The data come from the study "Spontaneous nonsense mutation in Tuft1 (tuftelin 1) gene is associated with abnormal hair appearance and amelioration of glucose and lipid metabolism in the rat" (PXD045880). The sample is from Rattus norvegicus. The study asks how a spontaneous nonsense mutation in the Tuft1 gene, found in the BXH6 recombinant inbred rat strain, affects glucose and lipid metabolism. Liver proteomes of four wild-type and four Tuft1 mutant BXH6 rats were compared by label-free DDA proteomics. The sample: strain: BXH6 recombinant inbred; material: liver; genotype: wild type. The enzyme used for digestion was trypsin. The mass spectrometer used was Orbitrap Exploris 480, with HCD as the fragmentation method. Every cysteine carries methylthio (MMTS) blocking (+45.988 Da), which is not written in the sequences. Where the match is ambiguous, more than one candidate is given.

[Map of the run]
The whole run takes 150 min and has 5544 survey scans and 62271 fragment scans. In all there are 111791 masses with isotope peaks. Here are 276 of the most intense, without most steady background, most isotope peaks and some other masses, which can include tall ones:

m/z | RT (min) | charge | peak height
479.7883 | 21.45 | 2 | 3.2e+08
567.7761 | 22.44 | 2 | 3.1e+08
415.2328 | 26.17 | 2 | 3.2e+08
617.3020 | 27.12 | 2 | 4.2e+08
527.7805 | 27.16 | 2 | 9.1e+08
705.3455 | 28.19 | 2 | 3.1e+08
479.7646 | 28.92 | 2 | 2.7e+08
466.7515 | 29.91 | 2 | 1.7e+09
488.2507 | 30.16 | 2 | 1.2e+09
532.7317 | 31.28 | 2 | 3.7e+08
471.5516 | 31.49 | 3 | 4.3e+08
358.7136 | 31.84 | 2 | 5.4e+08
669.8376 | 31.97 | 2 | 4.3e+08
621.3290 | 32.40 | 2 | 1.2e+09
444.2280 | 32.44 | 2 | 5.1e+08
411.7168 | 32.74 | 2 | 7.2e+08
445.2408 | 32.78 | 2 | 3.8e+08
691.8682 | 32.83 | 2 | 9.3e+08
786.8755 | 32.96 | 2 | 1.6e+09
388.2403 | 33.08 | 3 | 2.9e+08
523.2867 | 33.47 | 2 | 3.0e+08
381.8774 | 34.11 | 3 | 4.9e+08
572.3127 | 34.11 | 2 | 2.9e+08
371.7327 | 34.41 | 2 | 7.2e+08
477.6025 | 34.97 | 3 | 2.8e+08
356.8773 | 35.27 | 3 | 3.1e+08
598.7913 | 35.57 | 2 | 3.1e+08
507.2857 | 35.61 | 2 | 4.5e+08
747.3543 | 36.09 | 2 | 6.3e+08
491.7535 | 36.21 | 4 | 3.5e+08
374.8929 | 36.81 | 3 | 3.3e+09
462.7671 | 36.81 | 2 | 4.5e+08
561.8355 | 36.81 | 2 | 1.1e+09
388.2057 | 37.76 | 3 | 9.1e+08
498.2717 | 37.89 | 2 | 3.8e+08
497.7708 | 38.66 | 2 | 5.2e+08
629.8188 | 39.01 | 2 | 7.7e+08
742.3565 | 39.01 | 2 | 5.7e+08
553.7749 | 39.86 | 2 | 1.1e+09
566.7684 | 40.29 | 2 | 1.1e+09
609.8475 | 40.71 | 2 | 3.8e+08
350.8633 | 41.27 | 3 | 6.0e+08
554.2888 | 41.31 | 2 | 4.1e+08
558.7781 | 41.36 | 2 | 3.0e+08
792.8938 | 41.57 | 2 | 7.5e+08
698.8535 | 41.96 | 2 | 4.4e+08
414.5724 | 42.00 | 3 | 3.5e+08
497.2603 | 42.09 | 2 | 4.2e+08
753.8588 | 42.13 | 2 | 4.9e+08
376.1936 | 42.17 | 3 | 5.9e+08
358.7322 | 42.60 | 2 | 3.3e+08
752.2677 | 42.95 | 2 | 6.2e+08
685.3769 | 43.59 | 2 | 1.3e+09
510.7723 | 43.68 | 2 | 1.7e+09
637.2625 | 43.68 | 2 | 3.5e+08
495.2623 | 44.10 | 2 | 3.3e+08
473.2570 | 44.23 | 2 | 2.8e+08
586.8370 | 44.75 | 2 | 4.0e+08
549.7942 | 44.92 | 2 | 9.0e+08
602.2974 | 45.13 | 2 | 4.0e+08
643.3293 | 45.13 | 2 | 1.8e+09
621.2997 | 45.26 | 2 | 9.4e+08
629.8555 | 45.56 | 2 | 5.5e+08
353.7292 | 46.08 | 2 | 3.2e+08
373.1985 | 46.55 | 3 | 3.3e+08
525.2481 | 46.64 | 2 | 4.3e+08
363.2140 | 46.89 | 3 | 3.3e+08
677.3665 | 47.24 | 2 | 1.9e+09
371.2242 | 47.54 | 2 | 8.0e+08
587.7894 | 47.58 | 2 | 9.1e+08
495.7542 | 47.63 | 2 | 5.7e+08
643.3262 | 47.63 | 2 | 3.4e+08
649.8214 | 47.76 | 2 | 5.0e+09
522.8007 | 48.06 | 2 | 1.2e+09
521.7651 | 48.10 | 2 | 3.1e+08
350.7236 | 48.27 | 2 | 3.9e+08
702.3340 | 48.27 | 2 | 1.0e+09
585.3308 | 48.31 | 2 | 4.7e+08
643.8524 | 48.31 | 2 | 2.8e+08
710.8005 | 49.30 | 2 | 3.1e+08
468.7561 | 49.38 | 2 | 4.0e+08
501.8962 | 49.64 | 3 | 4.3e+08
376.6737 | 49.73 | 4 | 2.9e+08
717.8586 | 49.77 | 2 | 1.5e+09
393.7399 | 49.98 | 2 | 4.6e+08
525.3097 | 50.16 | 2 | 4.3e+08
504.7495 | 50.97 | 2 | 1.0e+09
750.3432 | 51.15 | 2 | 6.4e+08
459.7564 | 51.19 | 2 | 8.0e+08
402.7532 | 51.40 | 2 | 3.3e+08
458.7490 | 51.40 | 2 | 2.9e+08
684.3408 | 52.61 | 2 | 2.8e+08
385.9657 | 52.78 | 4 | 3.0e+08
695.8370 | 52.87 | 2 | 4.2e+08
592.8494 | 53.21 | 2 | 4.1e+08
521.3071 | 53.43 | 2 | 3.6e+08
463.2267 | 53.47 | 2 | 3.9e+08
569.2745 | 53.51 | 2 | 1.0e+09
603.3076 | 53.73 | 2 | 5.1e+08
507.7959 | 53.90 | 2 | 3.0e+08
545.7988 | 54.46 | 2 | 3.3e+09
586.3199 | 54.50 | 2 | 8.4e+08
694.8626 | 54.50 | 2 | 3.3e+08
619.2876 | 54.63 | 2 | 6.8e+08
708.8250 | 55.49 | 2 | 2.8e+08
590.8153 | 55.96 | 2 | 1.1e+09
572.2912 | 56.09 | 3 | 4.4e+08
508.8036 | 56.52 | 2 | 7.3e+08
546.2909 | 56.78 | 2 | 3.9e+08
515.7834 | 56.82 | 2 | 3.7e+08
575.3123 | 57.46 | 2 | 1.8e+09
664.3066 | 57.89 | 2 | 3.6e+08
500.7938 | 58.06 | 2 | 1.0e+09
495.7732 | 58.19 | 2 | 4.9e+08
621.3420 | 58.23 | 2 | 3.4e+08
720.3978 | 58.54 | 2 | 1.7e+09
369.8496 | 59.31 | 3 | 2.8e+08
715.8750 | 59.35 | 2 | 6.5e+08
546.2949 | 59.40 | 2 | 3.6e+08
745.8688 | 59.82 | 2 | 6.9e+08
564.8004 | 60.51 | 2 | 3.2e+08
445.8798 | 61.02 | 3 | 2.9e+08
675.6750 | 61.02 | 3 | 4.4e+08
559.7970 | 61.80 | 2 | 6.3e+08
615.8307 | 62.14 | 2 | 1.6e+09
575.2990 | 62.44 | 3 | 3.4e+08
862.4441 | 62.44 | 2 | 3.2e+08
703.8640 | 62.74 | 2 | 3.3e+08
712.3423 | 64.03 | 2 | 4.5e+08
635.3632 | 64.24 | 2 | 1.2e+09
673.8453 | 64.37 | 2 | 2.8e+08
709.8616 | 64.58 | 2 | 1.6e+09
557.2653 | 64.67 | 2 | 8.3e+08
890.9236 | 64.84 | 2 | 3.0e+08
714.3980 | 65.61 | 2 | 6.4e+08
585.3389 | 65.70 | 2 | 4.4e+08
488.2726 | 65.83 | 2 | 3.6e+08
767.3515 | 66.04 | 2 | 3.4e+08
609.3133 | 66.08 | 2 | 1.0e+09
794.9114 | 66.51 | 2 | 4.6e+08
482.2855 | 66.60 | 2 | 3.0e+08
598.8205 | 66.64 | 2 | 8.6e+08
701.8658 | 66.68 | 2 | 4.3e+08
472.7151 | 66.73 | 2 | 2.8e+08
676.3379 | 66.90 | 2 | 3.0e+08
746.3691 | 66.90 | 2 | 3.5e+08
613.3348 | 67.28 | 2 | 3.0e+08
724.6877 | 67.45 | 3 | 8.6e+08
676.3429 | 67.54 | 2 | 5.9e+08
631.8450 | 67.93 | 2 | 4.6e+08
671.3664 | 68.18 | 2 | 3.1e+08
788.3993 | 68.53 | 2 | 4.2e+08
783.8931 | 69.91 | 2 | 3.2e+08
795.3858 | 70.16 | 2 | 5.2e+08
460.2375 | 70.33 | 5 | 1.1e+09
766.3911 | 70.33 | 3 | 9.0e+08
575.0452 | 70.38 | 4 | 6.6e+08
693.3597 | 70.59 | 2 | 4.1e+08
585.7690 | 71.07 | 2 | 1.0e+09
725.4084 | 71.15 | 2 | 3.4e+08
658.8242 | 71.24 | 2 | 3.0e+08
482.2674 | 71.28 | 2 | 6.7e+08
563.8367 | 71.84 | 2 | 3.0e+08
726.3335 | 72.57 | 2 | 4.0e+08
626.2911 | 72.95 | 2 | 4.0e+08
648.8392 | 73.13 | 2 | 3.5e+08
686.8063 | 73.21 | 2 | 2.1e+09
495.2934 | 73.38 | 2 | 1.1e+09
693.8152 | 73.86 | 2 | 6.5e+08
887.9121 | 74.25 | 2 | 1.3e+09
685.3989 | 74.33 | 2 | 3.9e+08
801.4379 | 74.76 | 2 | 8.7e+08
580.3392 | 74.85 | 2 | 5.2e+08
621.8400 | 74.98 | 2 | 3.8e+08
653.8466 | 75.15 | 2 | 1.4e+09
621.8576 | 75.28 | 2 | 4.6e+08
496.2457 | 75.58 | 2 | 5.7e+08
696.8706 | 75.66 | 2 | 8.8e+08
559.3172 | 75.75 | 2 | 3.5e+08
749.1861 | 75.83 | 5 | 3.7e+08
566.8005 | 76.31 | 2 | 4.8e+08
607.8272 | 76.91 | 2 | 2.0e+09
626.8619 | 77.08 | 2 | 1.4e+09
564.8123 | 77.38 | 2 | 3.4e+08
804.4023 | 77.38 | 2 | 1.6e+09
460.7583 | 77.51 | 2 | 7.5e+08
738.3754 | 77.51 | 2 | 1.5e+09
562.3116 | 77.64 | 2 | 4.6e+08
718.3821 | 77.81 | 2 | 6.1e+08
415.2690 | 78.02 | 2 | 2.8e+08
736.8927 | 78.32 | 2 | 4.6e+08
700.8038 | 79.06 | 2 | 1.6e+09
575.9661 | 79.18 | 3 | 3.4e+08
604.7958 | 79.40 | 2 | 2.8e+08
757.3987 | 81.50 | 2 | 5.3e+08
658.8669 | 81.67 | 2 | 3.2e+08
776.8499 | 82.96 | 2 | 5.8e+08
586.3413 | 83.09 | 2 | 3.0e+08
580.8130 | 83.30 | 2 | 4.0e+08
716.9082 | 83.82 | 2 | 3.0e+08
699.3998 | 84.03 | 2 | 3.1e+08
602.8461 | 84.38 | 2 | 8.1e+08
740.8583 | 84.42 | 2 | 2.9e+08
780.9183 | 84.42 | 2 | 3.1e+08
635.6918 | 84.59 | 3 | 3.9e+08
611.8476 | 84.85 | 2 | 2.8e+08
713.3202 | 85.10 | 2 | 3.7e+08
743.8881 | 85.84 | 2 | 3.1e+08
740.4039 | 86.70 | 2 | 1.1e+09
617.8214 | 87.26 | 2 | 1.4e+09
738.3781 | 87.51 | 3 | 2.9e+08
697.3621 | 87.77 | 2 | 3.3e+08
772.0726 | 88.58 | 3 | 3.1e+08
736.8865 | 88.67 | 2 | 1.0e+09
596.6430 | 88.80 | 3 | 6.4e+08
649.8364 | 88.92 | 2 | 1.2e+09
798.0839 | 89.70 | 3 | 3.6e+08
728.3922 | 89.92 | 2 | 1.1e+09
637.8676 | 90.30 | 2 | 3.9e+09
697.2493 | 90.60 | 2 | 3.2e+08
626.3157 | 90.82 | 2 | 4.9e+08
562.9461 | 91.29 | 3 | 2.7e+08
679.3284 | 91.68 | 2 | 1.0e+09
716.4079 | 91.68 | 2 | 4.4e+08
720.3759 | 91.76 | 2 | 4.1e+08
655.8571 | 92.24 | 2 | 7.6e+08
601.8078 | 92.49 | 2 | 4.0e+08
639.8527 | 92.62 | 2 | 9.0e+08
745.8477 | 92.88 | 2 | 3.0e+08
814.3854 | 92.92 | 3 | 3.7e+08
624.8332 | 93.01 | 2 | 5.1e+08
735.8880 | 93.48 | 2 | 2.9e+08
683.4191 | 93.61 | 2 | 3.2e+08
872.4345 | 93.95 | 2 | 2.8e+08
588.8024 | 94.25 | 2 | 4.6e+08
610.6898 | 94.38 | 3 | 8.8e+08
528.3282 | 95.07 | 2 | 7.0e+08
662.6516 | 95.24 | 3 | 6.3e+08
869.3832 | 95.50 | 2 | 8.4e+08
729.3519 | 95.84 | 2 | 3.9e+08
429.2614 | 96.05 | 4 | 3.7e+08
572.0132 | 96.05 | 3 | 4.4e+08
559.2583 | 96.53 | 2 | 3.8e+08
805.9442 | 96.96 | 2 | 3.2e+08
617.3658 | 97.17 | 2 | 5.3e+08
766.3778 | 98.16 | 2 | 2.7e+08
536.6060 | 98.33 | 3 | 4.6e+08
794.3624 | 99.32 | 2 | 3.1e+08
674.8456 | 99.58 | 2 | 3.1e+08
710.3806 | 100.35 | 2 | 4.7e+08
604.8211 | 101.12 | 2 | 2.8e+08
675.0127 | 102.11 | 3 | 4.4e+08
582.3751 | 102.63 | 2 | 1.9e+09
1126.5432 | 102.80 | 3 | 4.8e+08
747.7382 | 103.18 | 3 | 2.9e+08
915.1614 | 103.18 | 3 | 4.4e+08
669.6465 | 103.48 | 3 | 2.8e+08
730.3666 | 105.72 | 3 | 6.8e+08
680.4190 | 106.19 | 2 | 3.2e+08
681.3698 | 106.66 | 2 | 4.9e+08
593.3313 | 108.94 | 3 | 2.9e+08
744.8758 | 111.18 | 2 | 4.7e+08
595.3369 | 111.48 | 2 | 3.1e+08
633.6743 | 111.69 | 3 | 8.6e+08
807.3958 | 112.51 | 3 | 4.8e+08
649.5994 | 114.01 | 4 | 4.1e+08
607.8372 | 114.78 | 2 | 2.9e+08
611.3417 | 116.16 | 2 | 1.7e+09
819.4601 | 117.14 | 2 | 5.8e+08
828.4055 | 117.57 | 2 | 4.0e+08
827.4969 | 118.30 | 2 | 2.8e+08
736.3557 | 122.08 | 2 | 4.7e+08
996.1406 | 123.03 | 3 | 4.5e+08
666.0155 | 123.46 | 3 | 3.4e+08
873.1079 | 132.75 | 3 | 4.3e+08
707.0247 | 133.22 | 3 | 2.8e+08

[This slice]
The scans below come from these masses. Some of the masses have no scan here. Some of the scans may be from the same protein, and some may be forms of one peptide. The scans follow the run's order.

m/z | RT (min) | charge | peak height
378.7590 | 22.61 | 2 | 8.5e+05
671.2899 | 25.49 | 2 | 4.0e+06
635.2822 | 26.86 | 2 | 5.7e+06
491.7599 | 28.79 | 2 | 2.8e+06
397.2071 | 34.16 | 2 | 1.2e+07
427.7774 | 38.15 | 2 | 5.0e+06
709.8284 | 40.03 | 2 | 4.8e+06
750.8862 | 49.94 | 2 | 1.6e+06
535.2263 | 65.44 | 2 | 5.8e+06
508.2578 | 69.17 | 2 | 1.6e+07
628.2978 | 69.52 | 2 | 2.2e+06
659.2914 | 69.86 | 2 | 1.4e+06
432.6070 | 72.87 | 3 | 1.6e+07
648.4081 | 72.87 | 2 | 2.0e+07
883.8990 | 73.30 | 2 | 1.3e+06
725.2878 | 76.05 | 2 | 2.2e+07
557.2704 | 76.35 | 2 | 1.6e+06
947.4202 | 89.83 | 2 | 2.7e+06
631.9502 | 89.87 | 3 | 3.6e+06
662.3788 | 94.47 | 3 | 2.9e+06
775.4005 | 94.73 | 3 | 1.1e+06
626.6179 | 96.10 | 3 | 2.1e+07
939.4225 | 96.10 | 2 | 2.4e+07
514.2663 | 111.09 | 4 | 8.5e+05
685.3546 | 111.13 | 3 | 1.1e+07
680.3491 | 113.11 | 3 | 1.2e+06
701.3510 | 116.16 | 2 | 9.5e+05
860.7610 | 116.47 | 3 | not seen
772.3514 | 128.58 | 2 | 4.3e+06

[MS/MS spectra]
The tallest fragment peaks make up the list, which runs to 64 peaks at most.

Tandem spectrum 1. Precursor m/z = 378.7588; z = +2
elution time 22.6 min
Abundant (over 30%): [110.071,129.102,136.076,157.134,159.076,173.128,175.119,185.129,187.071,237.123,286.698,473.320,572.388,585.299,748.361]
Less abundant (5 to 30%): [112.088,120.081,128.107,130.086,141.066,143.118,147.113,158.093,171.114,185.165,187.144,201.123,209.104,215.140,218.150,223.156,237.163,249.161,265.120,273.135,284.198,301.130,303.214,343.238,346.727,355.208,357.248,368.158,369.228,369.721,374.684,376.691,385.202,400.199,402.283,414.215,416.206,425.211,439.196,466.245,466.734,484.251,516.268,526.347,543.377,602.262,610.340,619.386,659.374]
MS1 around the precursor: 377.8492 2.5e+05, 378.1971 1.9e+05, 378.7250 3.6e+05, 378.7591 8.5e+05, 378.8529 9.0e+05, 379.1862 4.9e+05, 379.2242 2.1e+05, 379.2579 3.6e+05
Possible identities:
1. ALVAVKR (prob. 99%)
Fragment annotation:
175.119  y1+
303.214  y2+
402.283  y3+
473.320  y4+
237.163  y4++
572.388  y5+
286.698  y5++
343.238  y6++
185.129  b2+
284.198  b3+
158.093  y1-NH3+
157.134  a2+
112.088  imm R-NH3
Likely also present: DAVTYTEHAK, 3+, precursor 378.85. Ions: y1+ 147.113, b2+ 187.071, y2+ 218.150, y3+ 355.208, y4+ 484.251, y5+ 585.299, y6+ 748.361

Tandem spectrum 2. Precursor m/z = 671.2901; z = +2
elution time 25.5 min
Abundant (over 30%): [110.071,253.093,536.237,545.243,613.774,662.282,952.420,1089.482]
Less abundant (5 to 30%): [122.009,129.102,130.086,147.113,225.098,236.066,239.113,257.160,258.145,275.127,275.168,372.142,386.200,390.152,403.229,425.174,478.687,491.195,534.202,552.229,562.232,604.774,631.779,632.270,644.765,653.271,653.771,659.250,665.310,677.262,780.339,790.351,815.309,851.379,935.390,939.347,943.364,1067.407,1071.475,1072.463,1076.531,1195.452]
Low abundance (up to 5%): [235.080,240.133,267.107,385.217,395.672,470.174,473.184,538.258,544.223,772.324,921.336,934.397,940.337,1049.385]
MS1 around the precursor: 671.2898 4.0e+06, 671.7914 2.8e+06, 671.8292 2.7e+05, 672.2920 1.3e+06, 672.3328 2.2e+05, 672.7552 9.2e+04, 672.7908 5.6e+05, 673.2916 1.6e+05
Possible identities:
1. DHHTADLCQQK (prob. 99%)
Fragment annotation:
147.113  y1+
275.168  y2+
403.229  y3+
552.229  y4+
665.310  y5+
780.339  y6+
851.379  y7+
952.420  y8+
1089.482  y9+
545.243  y9++
613.774  y10++
253.093  b2+
390.152  b3+
491.195  b4+
562.232  b5+
677.262  b6+
790.351  b7+
395.672  b7++
939.347  b8+
470.174  b8++
1067.407  b9+
534.202  b9++
1195.452  b10+
129.102  y1-H2O+
130.086  y1-NH3+
257.160  y2-H2O+
258.145  y2-NH3+
385.217  y3-H2O+
386.200  y3-NH3+
934.397  y8-H2O+
935.390  y8-NH3+
1071.475  y9-H2O+
1072.463  y9-NH3+
536.237  y9-H2O++
604.774  y10-H2O++
235.080  b2-H2O+
372.142  b3-H2O+
473.184  b4-H2O+
544.223  b5-H2O+
659.250  b6-H2O+
772.324  b7-H2O+
921.336  b8-H2O+
1049.385  b9-H2O+
225.098  a2+
662.282  precursor-H2O++
239.113  internal-HT
275.127  internal-HH
425.174  internal-HTAD
110.071  imm H

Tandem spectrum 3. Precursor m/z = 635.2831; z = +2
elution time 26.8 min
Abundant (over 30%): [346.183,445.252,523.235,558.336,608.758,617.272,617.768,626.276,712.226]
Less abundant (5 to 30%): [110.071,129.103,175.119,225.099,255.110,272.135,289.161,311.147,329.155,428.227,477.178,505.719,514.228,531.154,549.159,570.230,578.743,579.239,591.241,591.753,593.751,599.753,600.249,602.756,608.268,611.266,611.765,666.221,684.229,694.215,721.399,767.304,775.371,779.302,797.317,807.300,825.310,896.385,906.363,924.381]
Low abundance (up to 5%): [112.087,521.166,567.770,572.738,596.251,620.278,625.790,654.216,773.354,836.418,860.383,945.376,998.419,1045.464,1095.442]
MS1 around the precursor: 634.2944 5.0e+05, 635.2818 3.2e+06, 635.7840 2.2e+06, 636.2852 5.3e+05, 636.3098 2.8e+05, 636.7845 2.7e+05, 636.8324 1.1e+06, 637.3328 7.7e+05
Possible identities: no peptide assigned

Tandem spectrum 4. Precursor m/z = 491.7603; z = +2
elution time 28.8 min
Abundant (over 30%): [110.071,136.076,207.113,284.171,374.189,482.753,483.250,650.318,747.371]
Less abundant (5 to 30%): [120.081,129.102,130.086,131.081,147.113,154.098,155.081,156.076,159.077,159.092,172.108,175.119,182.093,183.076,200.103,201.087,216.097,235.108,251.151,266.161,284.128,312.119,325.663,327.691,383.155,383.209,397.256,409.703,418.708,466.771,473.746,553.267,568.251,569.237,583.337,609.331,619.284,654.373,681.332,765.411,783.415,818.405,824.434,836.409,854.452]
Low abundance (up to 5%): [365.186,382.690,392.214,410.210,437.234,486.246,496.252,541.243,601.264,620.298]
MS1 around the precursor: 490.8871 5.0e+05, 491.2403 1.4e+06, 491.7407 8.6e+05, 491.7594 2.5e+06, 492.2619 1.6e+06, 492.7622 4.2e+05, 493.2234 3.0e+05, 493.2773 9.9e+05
Possible identities:
1. QAEAWLHK (prob. 99%)
Fragment annotation:
147.113  y1+
284.171  y2+
397.256  y3+
583.337  y4+
654.373  y5+
327.691  y5++
783.415  y6+
392.214  y6++
854.452  y7+
200.103  b2+
836.409  b7+
418.708  b7++
129.102  y1-H2O+
130.086  y1-NH3+
266.161  y2-H2O+
765.411  y6-H2O+
383.209  y6-H2O++
182.093  b2-H2O+
183.076  b2-NH3+
312.119  b3-NH3+
383.155  b4-NH3+
568.251  b5-H2O+
569.237  b5-NH3+
681.332  b6-H2O+
818.405  b7-H2O+
409.703  b7-H2O++
172.108  a2+
482.753  precursor-H2O++
483.250  precursor-NH3++
201.087  internal-AE
251.151  internal-LH
437.234  internal-WLH
110.071  imm H
159.092  imm W

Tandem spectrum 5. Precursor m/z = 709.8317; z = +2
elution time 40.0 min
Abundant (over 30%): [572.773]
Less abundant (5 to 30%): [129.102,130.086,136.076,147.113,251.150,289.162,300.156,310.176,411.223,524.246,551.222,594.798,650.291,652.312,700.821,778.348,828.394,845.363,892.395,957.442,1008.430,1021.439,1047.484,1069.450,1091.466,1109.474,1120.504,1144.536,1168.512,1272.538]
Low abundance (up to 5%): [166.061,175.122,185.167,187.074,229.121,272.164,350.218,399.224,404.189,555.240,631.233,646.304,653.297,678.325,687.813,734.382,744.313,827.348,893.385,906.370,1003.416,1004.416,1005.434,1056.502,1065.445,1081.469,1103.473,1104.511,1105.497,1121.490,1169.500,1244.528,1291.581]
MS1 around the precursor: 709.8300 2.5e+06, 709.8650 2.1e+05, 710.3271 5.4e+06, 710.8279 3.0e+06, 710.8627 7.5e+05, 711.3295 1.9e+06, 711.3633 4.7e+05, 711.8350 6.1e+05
Possible identities:
1. DDREDITYTYK (prob. 99%)
Fragment annotation:
147.113  y1+
310.176  y2+
411.223  y3+
594.798  y9++
652.312  y10++
631.233  b5+
744.313  b6+
845.363  b7+
1008.430  b8+
1109.474  b9+
555.240  b9++
1272.538  b10+
129.102  y1-H2O+
130.086  y1-NH3+
827.348  b7-H2O+
1091.466  b9-H2O+
700.821  precursor-H2O++
136.076  imm Y
Likely also present: ADIVENQVM[+15.9949]DNR, 2+, precursor 710.33. Ions: y2+ 289.162, b3+ 300.156, b4+ 399.224, y3+ 404.189, y4+ 551.222, y5+ 650.291, y6+ 778.348, y7+ 892.395, y8+ 1021.439, y9+ 1120.504

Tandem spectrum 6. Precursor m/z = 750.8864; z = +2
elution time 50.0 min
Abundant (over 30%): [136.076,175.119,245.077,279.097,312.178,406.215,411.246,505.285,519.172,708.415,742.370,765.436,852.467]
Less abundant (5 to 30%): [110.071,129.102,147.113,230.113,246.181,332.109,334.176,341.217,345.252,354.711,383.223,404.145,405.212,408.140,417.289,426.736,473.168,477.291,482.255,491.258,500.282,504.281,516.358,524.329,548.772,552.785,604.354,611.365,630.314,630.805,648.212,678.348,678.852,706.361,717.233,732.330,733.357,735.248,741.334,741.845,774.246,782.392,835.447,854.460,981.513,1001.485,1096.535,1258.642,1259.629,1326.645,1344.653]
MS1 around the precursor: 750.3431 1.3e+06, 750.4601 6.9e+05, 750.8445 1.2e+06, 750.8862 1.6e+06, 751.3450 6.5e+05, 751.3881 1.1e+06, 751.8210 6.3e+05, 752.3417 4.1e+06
Possible identities:
1. REEESSGLLPIDR (prob. 90%)
Fragment annotation:
175.119  y1+
500.282  y4+
1344.653  y12+
1001.485  b9+
1326.645  b12+
742.370  precursor-NH3++

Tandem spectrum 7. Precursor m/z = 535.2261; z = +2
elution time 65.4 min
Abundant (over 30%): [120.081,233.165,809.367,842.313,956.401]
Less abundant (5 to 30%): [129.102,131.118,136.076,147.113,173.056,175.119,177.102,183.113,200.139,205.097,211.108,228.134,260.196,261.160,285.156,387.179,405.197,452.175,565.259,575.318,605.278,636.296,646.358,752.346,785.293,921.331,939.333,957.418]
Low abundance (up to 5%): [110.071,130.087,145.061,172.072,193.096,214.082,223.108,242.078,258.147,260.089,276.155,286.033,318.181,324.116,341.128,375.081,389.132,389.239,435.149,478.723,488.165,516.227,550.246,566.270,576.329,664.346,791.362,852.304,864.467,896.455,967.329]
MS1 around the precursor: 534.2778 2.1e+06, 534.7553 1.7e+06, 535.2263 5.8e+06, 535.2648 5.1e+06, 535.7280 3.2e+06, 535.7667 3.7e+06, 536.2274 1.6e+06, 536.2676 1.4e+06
Possible identities:
1. INGCAIQCR (prob. 99%)
Fragment annotation:
175.119  y1+
324.116  y2+
452.175  y3+
565.259  y4+
636.296  y5+
785.293  y6+
842.313  y7+
228.134  b2+
285.156  b3+
435.149  y3-NH3+
939.333  y8-NH3+
211.108  b2-NH3+
488.165  b5-NH3+
200.139  a2+
Likely also present: IFGFAEEEK, 2+, precursor 535.26. Ions: y1+ 147.113, b2+ 261.160, y2+ 276.155, b3+ 318.181, y3+ 405.197, y5+ 605.278, y6+ 752.346, y7+ 809.367

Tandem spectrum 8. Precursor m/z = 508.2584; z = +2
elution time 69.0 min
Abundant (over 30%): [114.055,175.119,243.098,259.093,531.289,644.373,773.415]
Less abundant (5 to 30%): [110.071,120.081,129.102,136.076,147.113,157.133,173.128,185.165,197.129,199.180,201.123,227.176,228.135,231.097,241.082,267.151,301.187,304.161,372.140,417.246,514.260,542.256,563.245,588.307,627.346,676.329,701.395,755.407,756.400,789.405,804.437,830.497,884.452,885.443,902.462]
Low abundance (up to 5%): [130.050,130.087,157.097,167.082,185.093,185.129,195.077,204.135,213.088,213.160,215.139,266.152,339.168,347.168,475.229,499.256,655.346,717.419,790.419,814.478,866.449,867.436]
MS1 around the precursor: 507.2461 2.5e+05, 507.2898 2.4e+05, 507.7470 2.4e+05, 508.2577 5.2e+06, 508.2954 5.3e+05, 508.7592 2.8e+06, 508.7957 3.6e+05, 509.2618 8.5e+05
Possible identities:
1. [+42.0106]-AEELNLER (prob. 99%)
Fragment annotation:
175.119  y1+
304.161  y2+
417.246  y3+
531.289  y4+
644.373  y5+
773.415  y6+
902.462  y7+
114.055  b1+
243.098  b2+
372.140  b3+
514.260  y4-NH3+
627.346  y5-NH3+
755.407  y6-H2O+
884.452  y7-H2O+
499.256  precursor-H2O++
228.135  internal-LN
231.097  internal-EE-CO
241.082  internal-EE-H2O
259.093  internal-EE

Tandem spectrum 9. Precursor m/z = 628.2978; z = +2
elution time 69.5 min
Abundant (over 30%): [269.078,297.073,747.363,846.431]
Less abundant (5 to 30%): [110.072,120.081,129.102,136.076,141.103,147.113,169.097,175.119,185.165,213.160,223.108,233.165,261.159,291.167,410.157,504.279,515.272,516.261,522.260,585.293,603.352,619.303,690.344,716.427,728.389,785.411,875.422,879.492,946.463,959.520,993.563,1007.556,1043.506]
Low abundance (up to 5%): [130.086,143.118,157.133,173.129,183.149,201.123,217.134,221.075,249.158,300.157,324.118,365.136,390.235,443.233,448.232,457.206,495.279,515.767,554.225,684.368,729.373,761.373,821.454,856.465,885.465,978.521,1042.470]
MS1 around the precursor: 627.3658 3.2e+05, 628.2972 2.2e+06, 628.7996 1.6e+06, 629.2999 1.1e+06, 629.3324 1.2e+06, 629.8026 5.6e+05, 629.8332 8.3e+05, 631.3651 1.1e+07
Possible identities:
1. CFIVGADNVGSK (prob. 99%)
Fragment annotation:
147.113  y1+
291.167  y3+
390.235  y4+
504.279  y5+
619.303  y6+
690.344  y7+
747.363  y8+
846.431  y9+
959.520  y10+
297.073  b2+
410.157  b3+
129.102  y1-H2O+
130.086  y1-NH3+
269.078  a2+
185.165  internal-IV-CO
213.160  internal-IV
233.165  internal-FI-CO
261.159  internal-FI
120.081  imm F

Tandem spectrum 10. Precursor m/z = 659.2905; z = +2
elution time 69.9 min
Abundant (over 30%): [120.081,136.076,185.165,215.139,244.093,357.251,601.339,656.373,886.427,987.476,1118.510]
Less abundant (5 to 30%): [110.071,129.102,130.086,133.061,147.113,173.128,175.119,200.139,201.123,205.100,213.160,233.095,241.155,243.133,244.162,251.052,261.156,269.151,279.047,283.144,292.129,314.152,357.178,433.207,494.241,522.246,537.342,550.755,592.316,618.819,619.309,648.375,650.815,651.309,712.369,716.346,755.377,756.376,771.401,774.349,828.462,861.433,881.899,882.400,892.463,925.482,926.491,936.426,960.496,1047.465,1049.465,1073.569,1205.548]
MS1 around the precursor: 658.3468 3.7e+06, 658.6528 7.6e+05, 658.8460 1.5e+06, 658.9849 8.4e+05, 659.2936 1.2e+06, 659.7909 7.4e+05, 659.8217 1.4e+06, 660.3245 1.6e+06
Possible identities:
1. ECFYQPM[+15.9949]PLK (prob. 99%)
Fragment annotation:
147.113  y1+
357.251  y3+
601.339  y5+
892.463  y7+
279.047  b2+
129.102  y1-H2O+
130.086  y1-NH3+
537.342  y5-CH4SO+
712.369  y6-NH3+
828.462  y7-CH4SO+
251.052  a2+
120.081  imm F
136.076  imm Y

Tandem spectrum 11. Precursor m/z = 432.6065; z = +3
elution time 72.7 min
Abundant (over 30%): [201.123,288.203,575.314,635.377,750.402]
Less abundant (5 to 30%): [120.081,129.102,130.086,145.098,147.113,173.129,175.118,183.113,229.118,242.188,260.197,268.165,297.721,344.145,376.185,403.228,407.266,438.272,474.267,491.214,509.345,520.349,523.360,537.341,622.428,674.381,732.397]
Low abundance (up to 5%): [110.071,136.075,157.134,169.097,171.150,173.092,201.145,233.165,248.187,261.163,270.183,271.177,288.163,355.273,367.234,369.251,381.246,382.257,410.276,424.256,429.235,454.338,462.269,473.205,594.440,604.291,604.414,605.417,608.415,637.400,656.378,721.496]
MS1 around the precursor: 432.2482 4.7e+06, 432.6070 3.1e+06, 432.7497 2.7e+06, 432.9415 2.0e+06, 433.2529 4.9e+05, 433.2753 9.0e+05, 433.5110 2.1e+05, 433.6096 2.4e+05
Possible identities:
1. LKLPAVVTADLR (prob. 99%)
Fragment annotation:
175.118  y1+
288.203  y2+
403.228  y3+
474.267  y4+
575.314  y5+
288.163  y5++
674.381  y6+
242.188  b2+
355.273  b3+
523.360  b5+
622.428  b6+
721.496  b7+
271.177  y2-NH3+
656.378  y6-H2O+
462.269  y9-H2O++
604.414  b6-H2O+
268.165  internal-PAV
270.183  internal-AVV
367.234  internal-PAVV
381.246  internal-LPAV
410.276  internal-KLPA

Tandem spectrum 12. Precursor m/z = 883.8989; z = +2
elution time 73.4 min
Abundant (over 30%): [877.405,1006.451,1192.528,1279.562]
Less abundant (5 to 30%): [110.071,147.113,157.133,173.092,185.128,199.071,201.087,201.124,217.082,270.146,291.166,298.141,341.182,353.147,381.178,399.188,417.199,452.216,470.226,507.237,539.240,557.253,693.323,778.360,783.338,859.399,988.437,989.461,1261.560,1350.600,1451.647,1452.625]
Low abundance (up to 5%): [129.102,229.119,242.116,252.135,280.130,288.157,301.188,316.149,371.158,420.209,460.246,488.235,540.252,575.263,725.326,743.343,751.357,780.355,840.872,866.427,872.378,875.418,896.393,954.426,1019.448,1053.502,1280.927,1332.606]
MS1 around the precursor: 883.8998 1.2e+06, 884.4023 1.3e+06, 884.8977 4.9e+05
Possible identities:
1. ESVTASWEPSWSEGSK (prob. 99%)
Fragment annotation:
147.113  y1+
291.166  y3+
420.209  y4+
507.237  y5+
693.323  y6+
780.355  y7+
877.405  y8+
1006.451  y9+
1192.528  y10+
1279.562  y11+
1350.600  y12+
1451.647  y13+
217.082  b2+
316.149  b3+
417.199  b4+
488.235  b5+
575.263  b6+
129.102  y1-H2O+
859.399  y8-H2O+
988.437  y9-H2O+
1261.560  y11-H2O+
199.071  b2-H2O+
298.141  b3-H2O+
399.188  b4-H2O+
470.226  b5-H2O+
557.253  b6-H2O+
743.343  b7-H2O+
872.378  b8-H2O+
288.157  a3+
173.092  internal-TA
201.124  internal-VT

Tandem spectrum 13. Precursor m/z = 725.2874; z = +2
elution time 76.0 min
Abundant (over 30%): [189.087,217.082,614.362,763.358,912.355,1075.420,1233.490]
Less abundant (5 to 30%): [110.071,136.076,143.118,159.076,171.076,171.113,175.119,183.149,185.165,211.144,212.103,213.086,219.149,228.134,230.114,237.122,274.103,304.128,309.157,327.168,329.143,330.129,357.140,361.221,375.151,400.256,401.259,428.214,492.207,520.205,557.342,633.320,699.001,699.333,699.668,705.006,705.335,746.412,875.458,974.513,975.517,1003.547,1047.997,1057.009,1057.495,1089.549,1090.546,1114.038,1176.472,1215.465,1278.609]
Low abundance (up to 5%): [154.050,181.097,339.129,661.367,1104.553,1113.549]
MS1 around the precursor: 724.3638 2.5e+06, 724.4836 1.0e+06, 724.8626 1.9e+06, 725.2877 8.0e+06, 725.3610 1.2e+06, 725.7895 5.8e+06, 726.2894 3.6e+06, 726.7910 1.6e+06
Possible identities:
1. SEGTYCCGPVSVR (prob. 99%)
Fragment annotation:
175.119  y1+
361.221  y3+
557.342  y5+
614.362  y6+
763.358  y7+
912.355  y8+
1075.420  y9+
1176.472  y10+
1233.490  y11+
217.082  b2+
274.103  b3+
375.151  b4+
357.140  b4-H2O+
520.205  b5-H2O+
189.087  a2+
159.076  internal-GT
136.076  imm Y
Likely also present: VAGMDVELTVEER, 2+, precursor 724.36. Ions: b2+ 171.113, b3+ 228.134, y5+ 633.320, y8+ 974.513, y9+ 1089.549

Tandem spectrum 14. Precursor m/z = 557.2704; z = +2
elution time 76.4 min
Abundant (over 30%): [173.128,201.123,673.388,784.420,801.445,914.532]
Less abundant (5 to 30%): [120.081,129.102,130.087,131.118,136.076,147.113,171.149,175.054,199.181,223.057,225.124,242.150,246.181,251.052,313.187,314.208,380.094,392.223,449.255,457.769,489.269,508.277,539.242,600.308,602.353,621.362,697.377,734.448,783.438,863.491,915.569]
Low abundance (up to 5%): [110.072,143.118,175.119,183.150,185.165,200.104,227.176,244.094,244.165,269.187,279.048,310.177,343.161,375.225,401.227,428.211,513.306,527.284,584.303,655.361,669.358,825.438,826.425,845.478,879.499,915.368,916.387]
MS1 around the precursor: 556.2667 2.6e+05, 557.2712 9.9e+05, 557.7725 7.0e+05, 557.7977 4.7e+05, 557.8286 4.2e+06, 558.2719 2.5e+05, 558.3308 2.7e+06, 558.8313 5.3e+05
Possible identities:
1. TCELLPTYK (prob. 90%)
Fragment annotation:
147.113  y1+
310.177  y2+
508.277  y4+
621.362  y5+
734.448  y6+
863.491  y7+
251.052  b2+
380.094  b3+
129.102  y1-H2O+
130.087  y1-NH3+
845.478  y7-H2O+
223.057  a2+
136.076  imm Y

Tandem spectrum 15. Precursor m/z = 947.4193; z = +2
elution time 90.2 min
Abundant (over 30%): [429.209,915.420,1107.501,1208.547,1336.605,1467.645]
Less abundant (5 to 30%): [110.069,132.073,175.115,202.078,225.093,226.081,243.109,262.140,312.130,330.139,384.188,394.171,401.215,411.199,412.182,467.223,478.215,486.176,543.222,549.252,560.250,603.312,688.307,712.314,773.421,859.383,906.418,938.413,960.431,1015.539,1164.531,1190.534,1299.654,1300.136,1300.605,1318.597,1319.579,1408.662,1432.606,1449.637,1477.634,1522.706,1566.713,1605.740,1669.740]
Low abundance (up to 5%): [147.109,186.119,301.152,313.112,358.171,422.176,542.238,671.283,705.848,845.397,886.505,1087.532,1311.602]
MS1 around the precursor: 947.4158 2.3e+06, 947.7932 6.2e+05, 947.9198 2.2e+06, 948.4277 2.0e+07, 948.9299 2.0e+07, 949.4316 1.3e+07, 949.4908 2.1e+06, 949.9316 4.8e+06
Possible identities:
1. HSM[+15.9949]NPFCEIAVEEAVR (prob. 99%)
Fragment annotation:
603.312  y5+
773.421  y7+
886.505  y8+
1015.539  y9+
1164.531  y10+
1311.602  y11+
1408.662  y12+
1522.706  y13+
1669.740  y14+
486.176  b4+
1605.740  y14-CH4SO+
422.176  b4-CH4SO+
915.420  precursor-CH4SO++
938.413  precursor-H2O++
110.069  imm H

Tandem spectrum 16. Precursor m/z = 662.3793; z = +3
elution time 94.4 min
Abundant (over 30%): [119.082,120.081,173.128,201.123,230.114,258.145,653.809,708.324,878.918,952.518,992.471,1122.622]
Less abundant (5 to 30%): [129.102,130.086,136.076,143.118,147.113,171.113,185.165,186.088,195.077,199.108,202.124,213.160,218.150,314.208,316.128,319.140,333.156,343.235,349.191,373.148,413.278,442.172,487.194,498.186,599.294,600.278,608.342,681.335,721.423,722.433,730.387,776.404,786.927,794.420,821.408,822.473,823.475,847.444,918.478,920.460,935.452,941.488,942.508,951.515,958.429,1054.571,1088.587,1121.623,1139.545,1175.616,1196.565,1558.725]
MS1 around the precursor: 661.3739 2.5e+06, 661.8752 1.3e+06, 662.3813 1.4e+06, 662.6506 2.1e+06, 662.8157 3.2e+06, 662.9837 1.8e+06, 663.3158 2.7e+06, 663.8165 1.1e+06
Possible identities:
1. TVIVLGGGISGLAASYHLTR (prob. 90%)
Fragment annotation:
776.404  y6+
847.444  y7+
918.478  y8+
1088.587  y10+
1175.616  y11+
730.387  y15++
786.927  y16++
201.123  b2+
314.208  b3+
413.278  b4+
173.128  a2+
230.114  internal-AAS
258.145  internal-GIS
136.076  imm Y
Likely also present: QGFGNLPICMAK, 2+, precursor 662.82. Ions: y1+ 147.113, b2+ 186.088, y2+ 218.150, b3+ 333.156, y3+ 349.191, y4+ 498.186, y6+ 708.324, y7+ 821.408, y8+ 935.452, y9+ 992.471, y10+ 1139.545, y11+ 1196.565

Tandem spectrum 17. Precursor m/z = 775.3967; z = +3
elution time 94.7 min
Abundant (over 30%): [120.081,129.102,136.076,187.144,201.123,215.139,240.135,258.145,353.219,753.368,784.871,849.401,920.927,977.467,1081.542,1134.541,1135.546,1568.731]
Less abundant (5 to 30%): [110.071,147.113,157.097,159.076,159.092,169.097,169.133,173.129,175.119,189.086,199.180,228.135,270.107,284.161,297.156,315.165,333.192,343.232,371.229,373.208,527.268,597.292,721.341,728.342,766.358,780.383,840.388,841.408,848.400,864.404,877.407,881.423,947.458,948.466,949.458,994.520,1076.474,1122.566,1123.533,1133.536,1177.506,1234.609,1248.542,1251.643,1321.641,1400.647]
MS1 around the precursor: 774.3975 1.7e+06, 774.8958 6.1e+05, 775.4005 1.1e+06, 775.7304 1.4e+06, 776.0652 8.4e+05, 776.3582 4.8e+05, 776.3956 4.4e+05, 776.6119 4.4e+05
Possible identities:
1. GVTILSGQPACGLSLQPEGHWK (prob. 90%)
Fragment annotation:
147.113  y1+
333.192  y2+
527.268  y4+
753.368  y6+
881.423  y7+
994.520  y8+
1081.542  y9+
1251.643  y11+
1400.647  y12+
1568.731  y14+
784.871  y14++
877.407  y16++
920.927  y17++
977.467  y18++
157.097  b2+
258.145  b3+
371.229  b4+
864.404  y7-NH3+
1234.609  y11-NH3+
840.388  y15-NH3++
240.135  b3-H2O+
353.219  b4-H2O+
129.102  a2+
343.232  a4+
169.097  internal-PA
173.129  internal-VT-CO
187.144  internal-TI-CO
201.123  internal-VT
215.139  internal-TI
297.156  internal-QPA
110.071  imm H
159.092  imm W
Likely also present: AGVSVWVQAVEMDR, 2+, precursor 773.89. Ions: y1+ 175.119, b3+ 228.135, b4+ 315.165, y8+ 947.458, y9+ 1133.536

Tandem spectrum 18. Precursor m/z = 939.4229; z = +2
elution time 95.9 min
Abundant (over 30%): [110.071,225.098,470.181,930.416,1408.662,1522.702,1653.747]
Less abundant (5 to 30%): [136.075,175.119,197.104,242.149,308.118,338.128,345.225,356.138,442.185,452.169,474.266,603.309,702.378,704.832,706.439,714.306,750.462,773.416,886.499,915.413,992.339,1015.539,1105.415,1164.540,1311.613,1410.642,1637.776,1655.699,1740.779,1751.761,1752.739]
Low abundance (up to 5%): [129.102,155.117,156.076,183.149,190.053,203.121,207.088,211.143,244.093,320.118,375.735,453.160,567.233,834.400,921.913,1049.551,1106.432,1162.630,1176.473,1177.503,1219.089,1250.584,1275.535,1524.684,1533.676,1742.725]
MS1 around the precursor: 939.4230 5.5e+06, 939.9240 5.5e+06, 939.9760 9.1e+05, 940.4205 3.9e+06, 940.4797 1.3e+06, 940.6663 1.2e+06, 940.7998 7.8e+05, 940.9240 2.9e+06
Relative to scan 15, the neutral mass is about 15.99 Da lighter. The peaks in common include scan 15's y5+, y7+, y8+, y9+, y10+, y11+, y12+ and y13+. Shifted by that mass: scan 15's b4+ to 470.181, y14+ to 1653.747.
Possible identities:
1. HSMNPFCEIAVEEAVR (prob. 99%)
Fragment annotation:
175.119  y1+
345.225  y3+
474.266  y4+
603.309  y5+
702.378  y6+
773.416  y7+
886.499  y8+
1015.539  y9+
1164.540  y10+
1311.613  y11+
1408.662  y12+
704.832  y12++
1522.702  y13+
1653.747  y14+
1740.779  y15+
225.098  b2+
356.138  b3+
470.181  b4+
567.233  b5+
714.306  b6+
992.339  b8+
1105.415  b9+
1176.473  b10+
1275.535  b11+
207.088  b2-H2O+
338.128  b3-H2O+
452.169  b4-H2O+
453.160  b4-NH3+
197.104  a2+
442.185  a4+
930.416  precursor-H2O++
110.071  imm H

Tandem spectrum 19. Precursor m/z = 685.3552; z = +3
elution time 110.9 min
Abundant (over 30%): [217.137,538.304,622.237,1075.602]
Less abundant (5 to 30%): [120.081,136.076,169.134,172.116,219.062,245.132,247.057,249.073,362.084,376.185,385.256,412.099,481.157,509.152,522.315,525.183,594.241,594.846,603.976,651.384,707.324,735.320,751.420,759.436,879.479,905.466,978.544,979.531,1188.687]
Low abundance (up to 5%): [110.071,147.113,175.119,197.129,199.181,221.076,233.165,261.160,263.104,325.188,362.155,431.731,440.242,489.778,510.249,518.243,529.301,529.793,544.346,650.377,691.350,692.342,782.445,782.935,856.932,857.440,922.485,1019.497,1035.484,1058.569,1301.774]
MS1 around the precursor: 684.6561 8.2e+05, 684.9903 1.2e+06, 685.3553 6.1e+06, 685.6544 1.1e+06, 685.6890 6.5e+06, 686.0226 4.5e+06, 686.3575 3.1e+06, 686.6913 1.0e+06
Possible identities:
1. MIPCDFLIPVQTQHPIR (prob. 99%)
Fragment annotation:
175.119  y1+
385.256  y3+
522.315  y4+
650.377  y5+
751.420  y6+
879.479  y7+
440.242  y7++
978.544  y8+
489.778  y8++
1075.602  y9+
538.304  y9++
1188.687  y10+
594.846  y10++
1301.774  y11+
651.384  y11++
856.932  y14++
905.466  y15++
603.976  y15+++
245.132  b2+
431.731  y7-NH3++
1058.569  y9-NH3+
529.301  y9-H2O++
529.793  y9-NH3++
217.137  a2+
169.134  internal-PV-CO
197.129  internal-PV
219.062  internal-PC-CO
233.165  internal-FL-CO
247.057  internal-PC
261.160  internal-FL
263.104  internal-DF
325.188  internal-PVQ
362.084  internal-PCD
376.185  internal-DFL
412.099  internal-CDF
509.152  internal-PCDF
525.183  internal-CDFL
622.237  internal-PCDFL
691.350  internal-PVQTQH
735.320  internal-PCDFLI
110.071  imm H
120.081  imm F
857.440  y14++ isotope

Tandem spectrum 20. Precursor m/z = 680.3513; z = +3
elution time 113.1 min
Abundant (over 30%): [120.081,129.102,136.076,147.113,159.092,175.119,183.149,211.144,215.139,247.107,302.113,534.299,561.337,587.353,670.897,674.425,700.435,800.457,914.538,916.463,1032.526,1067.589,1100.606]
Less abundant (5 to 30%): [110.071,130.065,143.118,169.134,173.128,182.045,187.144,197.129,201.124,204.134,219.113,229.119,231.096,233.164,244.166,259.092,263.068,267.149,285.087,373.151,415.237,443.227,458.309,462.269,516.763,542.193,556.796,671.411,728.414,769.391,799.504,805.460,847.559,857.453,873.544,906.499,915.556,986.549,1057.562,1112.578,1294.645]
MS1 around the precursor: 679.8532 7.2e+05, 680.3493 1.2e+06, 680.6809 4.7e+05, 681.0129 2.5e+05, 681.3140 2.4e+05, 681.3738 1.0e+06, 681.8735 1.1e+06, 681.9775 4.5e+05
Possible identities:
1. DM[+15.9949]AGLLKPAACTMLVSSLR (prob. 90%)
Fragment annotation:
175.119  y1+
462.269  y4+
561.337  y5+
674.425  y6+
805.460  y7+
906.499  y8+
1294.645  y12+
263.068  b2+

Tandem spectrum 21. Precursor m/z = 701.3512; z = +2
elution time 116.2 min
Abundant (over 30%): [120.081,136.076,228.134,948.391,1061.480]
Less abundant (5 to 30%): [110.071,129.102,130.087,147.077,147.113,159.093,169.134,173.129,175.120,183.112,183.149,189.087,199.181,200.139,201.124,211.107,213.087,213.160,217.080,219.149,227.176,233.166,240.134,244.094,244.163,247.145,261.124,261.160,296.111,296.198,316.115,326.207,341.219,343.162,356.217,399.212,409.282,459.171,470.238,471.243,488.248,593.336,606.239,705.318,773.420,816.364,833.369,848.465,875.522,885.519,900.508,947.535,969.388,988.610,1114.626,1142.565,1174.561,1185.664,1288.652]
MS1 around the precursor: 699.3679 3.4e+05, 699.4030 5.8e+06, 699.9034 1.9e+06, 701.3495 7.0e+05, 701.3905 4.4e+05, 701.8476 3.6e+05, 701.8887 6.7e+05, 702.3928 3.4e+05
Possible identities:
1. LNLLDQVFYCK (prob. 99%)
Fragment annotation:
147.113  y1+
296.111  y2+
459.171  y3+
606.239  y4+
705.318  y5+
833.369  y6+
948.391  y7+
1061.480  y8+
1174.561  y9+
228.134  b2+
341.219  b3+
129.102  y1-H2O+
130.087  y1-NH3+
211.107  b2-NH3+
200.139  a2+
199.181  internal-LL-CO
219.149  internal-VF-CO
227.176  internal-LL
244.094  internal-DQ
247.145  internal-VF
343.162  internal-DQV
120.081  imm F
136.076  imm Y

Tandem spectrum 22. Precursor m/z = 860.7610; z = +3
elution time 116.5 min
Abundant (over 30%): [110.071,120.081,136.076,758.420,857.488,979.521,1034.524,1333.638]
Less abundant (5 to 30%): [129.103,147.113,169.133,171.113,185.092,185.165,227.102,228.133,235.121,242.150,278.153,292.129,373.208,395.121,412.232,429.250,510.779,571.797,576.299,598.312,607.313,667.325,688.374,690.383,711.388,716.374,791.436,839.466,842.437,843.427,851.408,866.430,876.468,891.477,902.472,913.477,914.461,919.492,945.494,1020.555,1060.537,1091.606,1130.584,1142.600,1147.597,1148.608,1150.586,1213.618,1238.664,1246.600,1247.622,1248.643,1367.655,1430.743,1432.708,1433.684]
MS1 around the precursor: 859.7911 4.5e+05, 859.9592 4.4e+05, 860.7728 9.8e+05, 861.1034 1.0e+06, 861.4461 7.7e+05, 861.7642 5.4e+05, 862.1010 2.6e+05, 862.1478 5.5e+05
Possible identities:
1. AATTGHVIDIYACALDQTGLLEMK (prob. 90%)
Fragment annotation:
147.113  y1+
278.153  y2+
690.383  y6+
791.436  y7+
919.492  y8+
1034.524  y9+
1147.597  y10+
1367.655  y12+
866.430  b9+
979.521  b10+
1142.600  b11+
571.797  b11++
1213.618  b12+
607.313  b12++
129.103  y1-H2O+
902.472  y8-NH3+
1130.584  y10-NH3+
1246.600  y23-NH3++
598.312  b12-H2O++
110.071  imm H
136.076  imm Y
Likely also present: HPELPLAVYQVSGEFAMLWHGAK, 3+, precursor 860.78. Ions: b2+ 235.121, y4+ 412.232, b7+ 758.420, y7+ 842.437, b8+ 857.488, y8+ 913.477, b9+ 1020.555, y9+ 1060.537, b10+ 1148.608, y12+ 1333.638, y13+ 1432.708

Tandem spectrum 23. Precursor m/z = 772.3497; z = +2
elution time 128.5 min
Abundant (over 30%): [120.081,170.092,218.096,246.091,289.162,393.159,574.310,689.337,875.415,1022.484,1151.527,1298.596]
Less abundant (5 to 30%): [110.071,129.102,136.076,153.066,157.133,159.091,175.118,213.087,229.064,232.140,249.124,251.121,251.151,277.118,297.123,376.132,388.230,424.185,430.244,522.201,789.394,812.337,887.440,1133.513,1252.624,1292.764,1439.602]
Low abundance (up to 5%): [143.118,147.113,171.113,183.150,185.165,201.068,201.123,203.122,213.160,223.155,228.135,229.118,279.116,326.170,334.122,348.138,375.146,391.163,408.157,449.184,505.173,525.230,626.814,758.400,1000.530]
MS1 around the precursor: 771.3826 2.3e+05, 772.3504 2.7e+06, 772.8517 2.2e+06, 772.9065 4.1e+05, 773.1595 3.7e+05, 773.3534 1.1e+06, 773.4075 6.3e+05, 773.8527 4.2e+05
Possible identities:
1. NMFEFWDWVGGR (prob. 99%)
Fragment annotation:
175.118  y1+
232.140  y2+
289.162  y3+
388.230  y4+
574.310  y5+
689.337  y6+
875.415  y7+
1022.484  y8+
1151.527  y9+
1298.596  y10+
246.091  b2+
393.159  b3+
522.201  b4+
1133.513  y9-H2O+
229.064  b2-NH3+
375.146  b3-H2O+
376.132  b3-NH3+
505.173  b4-NH3+
218.096  a2+
249.124  internal-FE-CO
251.121  internal-MF-CO
277.118  internal-FE
279.116  internal-MF
408.157  internal-MFE
424.185  internal-FEF
449.184  internal-FWD
120.081  imm F
159.091  imm W

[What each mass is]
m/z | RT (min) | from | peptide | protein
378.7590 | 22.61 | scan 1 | ALVAVKR | Etfb
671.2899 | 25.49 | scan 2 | DHHTADLCQQK | Tgm2
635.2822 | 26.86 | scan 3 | unassigned | -
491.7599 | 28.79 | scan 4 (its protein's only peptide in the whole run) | QAEAWLHK | Tsfm (rests on one peptide)
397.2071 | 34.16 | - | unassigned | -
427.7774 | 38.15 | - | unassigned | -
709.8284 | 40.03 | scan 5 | DDREDITYTYK | Tgm2
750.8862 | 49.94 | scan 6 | REEESSGLLPIDR | Lmo7
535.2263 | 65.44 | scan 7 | INGCAIQCR | Pc
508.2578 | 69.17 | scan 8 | [+42.0106]-AEELNLER | Tgm2
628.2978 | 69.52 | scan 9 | CFIVGADNVGSK | Rplp0
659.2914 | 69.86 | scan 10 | ECFYQPM[+15.9949]PLK | Tmed5
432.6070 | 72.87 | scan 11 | LKLPAVVTADLR | Etfb
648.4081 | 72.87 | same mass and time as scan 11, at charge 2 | LKLPAVVTADLR | Etfb
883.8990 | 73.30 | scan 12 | ESVTASWEPSWSEGSK | Lmo7
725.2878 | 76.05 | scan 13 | SEGTYCCGPVSVR | Tgm2
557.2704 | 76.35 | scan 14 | TCELLPTYK | Serpinb9
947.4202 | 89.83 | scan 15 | HSM[+15.9949]NPFCEIAVEEAVR | Etfb
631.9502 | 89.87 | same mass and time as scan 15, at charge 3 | HSM[+15.9949]NPFCEIAVEEAVR | Etfb
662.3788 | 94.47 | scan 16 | TVIVLGGGISGLAASYHLTR | Ppox
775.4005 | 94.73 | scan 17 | GVTILSGQPACGLSLQPEGHWK | Ppox
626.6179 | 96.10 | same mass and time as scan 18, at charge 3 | HSMNPFCEIAVEEAVR | Etfb
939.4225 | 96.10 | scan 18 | HSMNPFCEIAVEEAVR | Etfb
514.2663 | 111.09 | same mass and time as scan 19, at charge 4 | MIPCDFLIPVQTQHPIR | Gpi
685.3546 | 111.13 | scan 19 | MIPCDFLIPVQTQHPIR | Gpi
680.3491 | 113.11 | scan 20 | DM[+15.9949]AGLLKPAACTMLVSSLR | Pc
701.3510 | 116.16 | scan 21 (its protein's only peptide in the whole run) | LNLLDQVFYCK | Fgd4 (rests on one peptide)
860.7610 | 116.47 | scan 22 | AATTGHVIDIYACALDQTGLLEMK | Sec23a
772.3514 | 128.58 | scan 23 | NMFEFWDWVGGR | Gpi

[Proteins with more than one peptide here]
- Scans 1, 11, 15 and 18: 3 peptides of Electron transfer flavoprotein subunit beta (Etfb, Q68FU3). These scans cover residues 6-12, 36-51 and 175-186 of its 255 residues.
- Scans 2, 5, 8 and 13: 4 peptides of Protein-glutamine gamma-glutamyltransferase 2 (Tgm2, Q9WVJ6). These scans cover residues 2-9, 20-30, 365-377 and 434-444 of its 686 residues.
- Scans 6 and 12: 2 peptides of LIM domain 7 (Lmo7, A0ABK0LP56). These scans cover residues 1320-1335 and 1459-1471 of its 1729 residues.
- Scans 7 and 20: 2 peptides of Pyruvate carboxylase, mitochondrial (Pc, P52873). These scans cover residues 369-377 and 742-760 of its 1178 residues.
- Scans 16 and 17: 2 peptides of Amine oxidase (Ppox, D3ZVN7). These scans cover residues 4-23 and 259-280 of its 488 residues.
- Scans 19 and 23: 2 peptides of Glucose-6-phosphate isomerase (Gpi, Q6P6V0). These scans cover residues 262-273 and 401-417 of its 558 residues.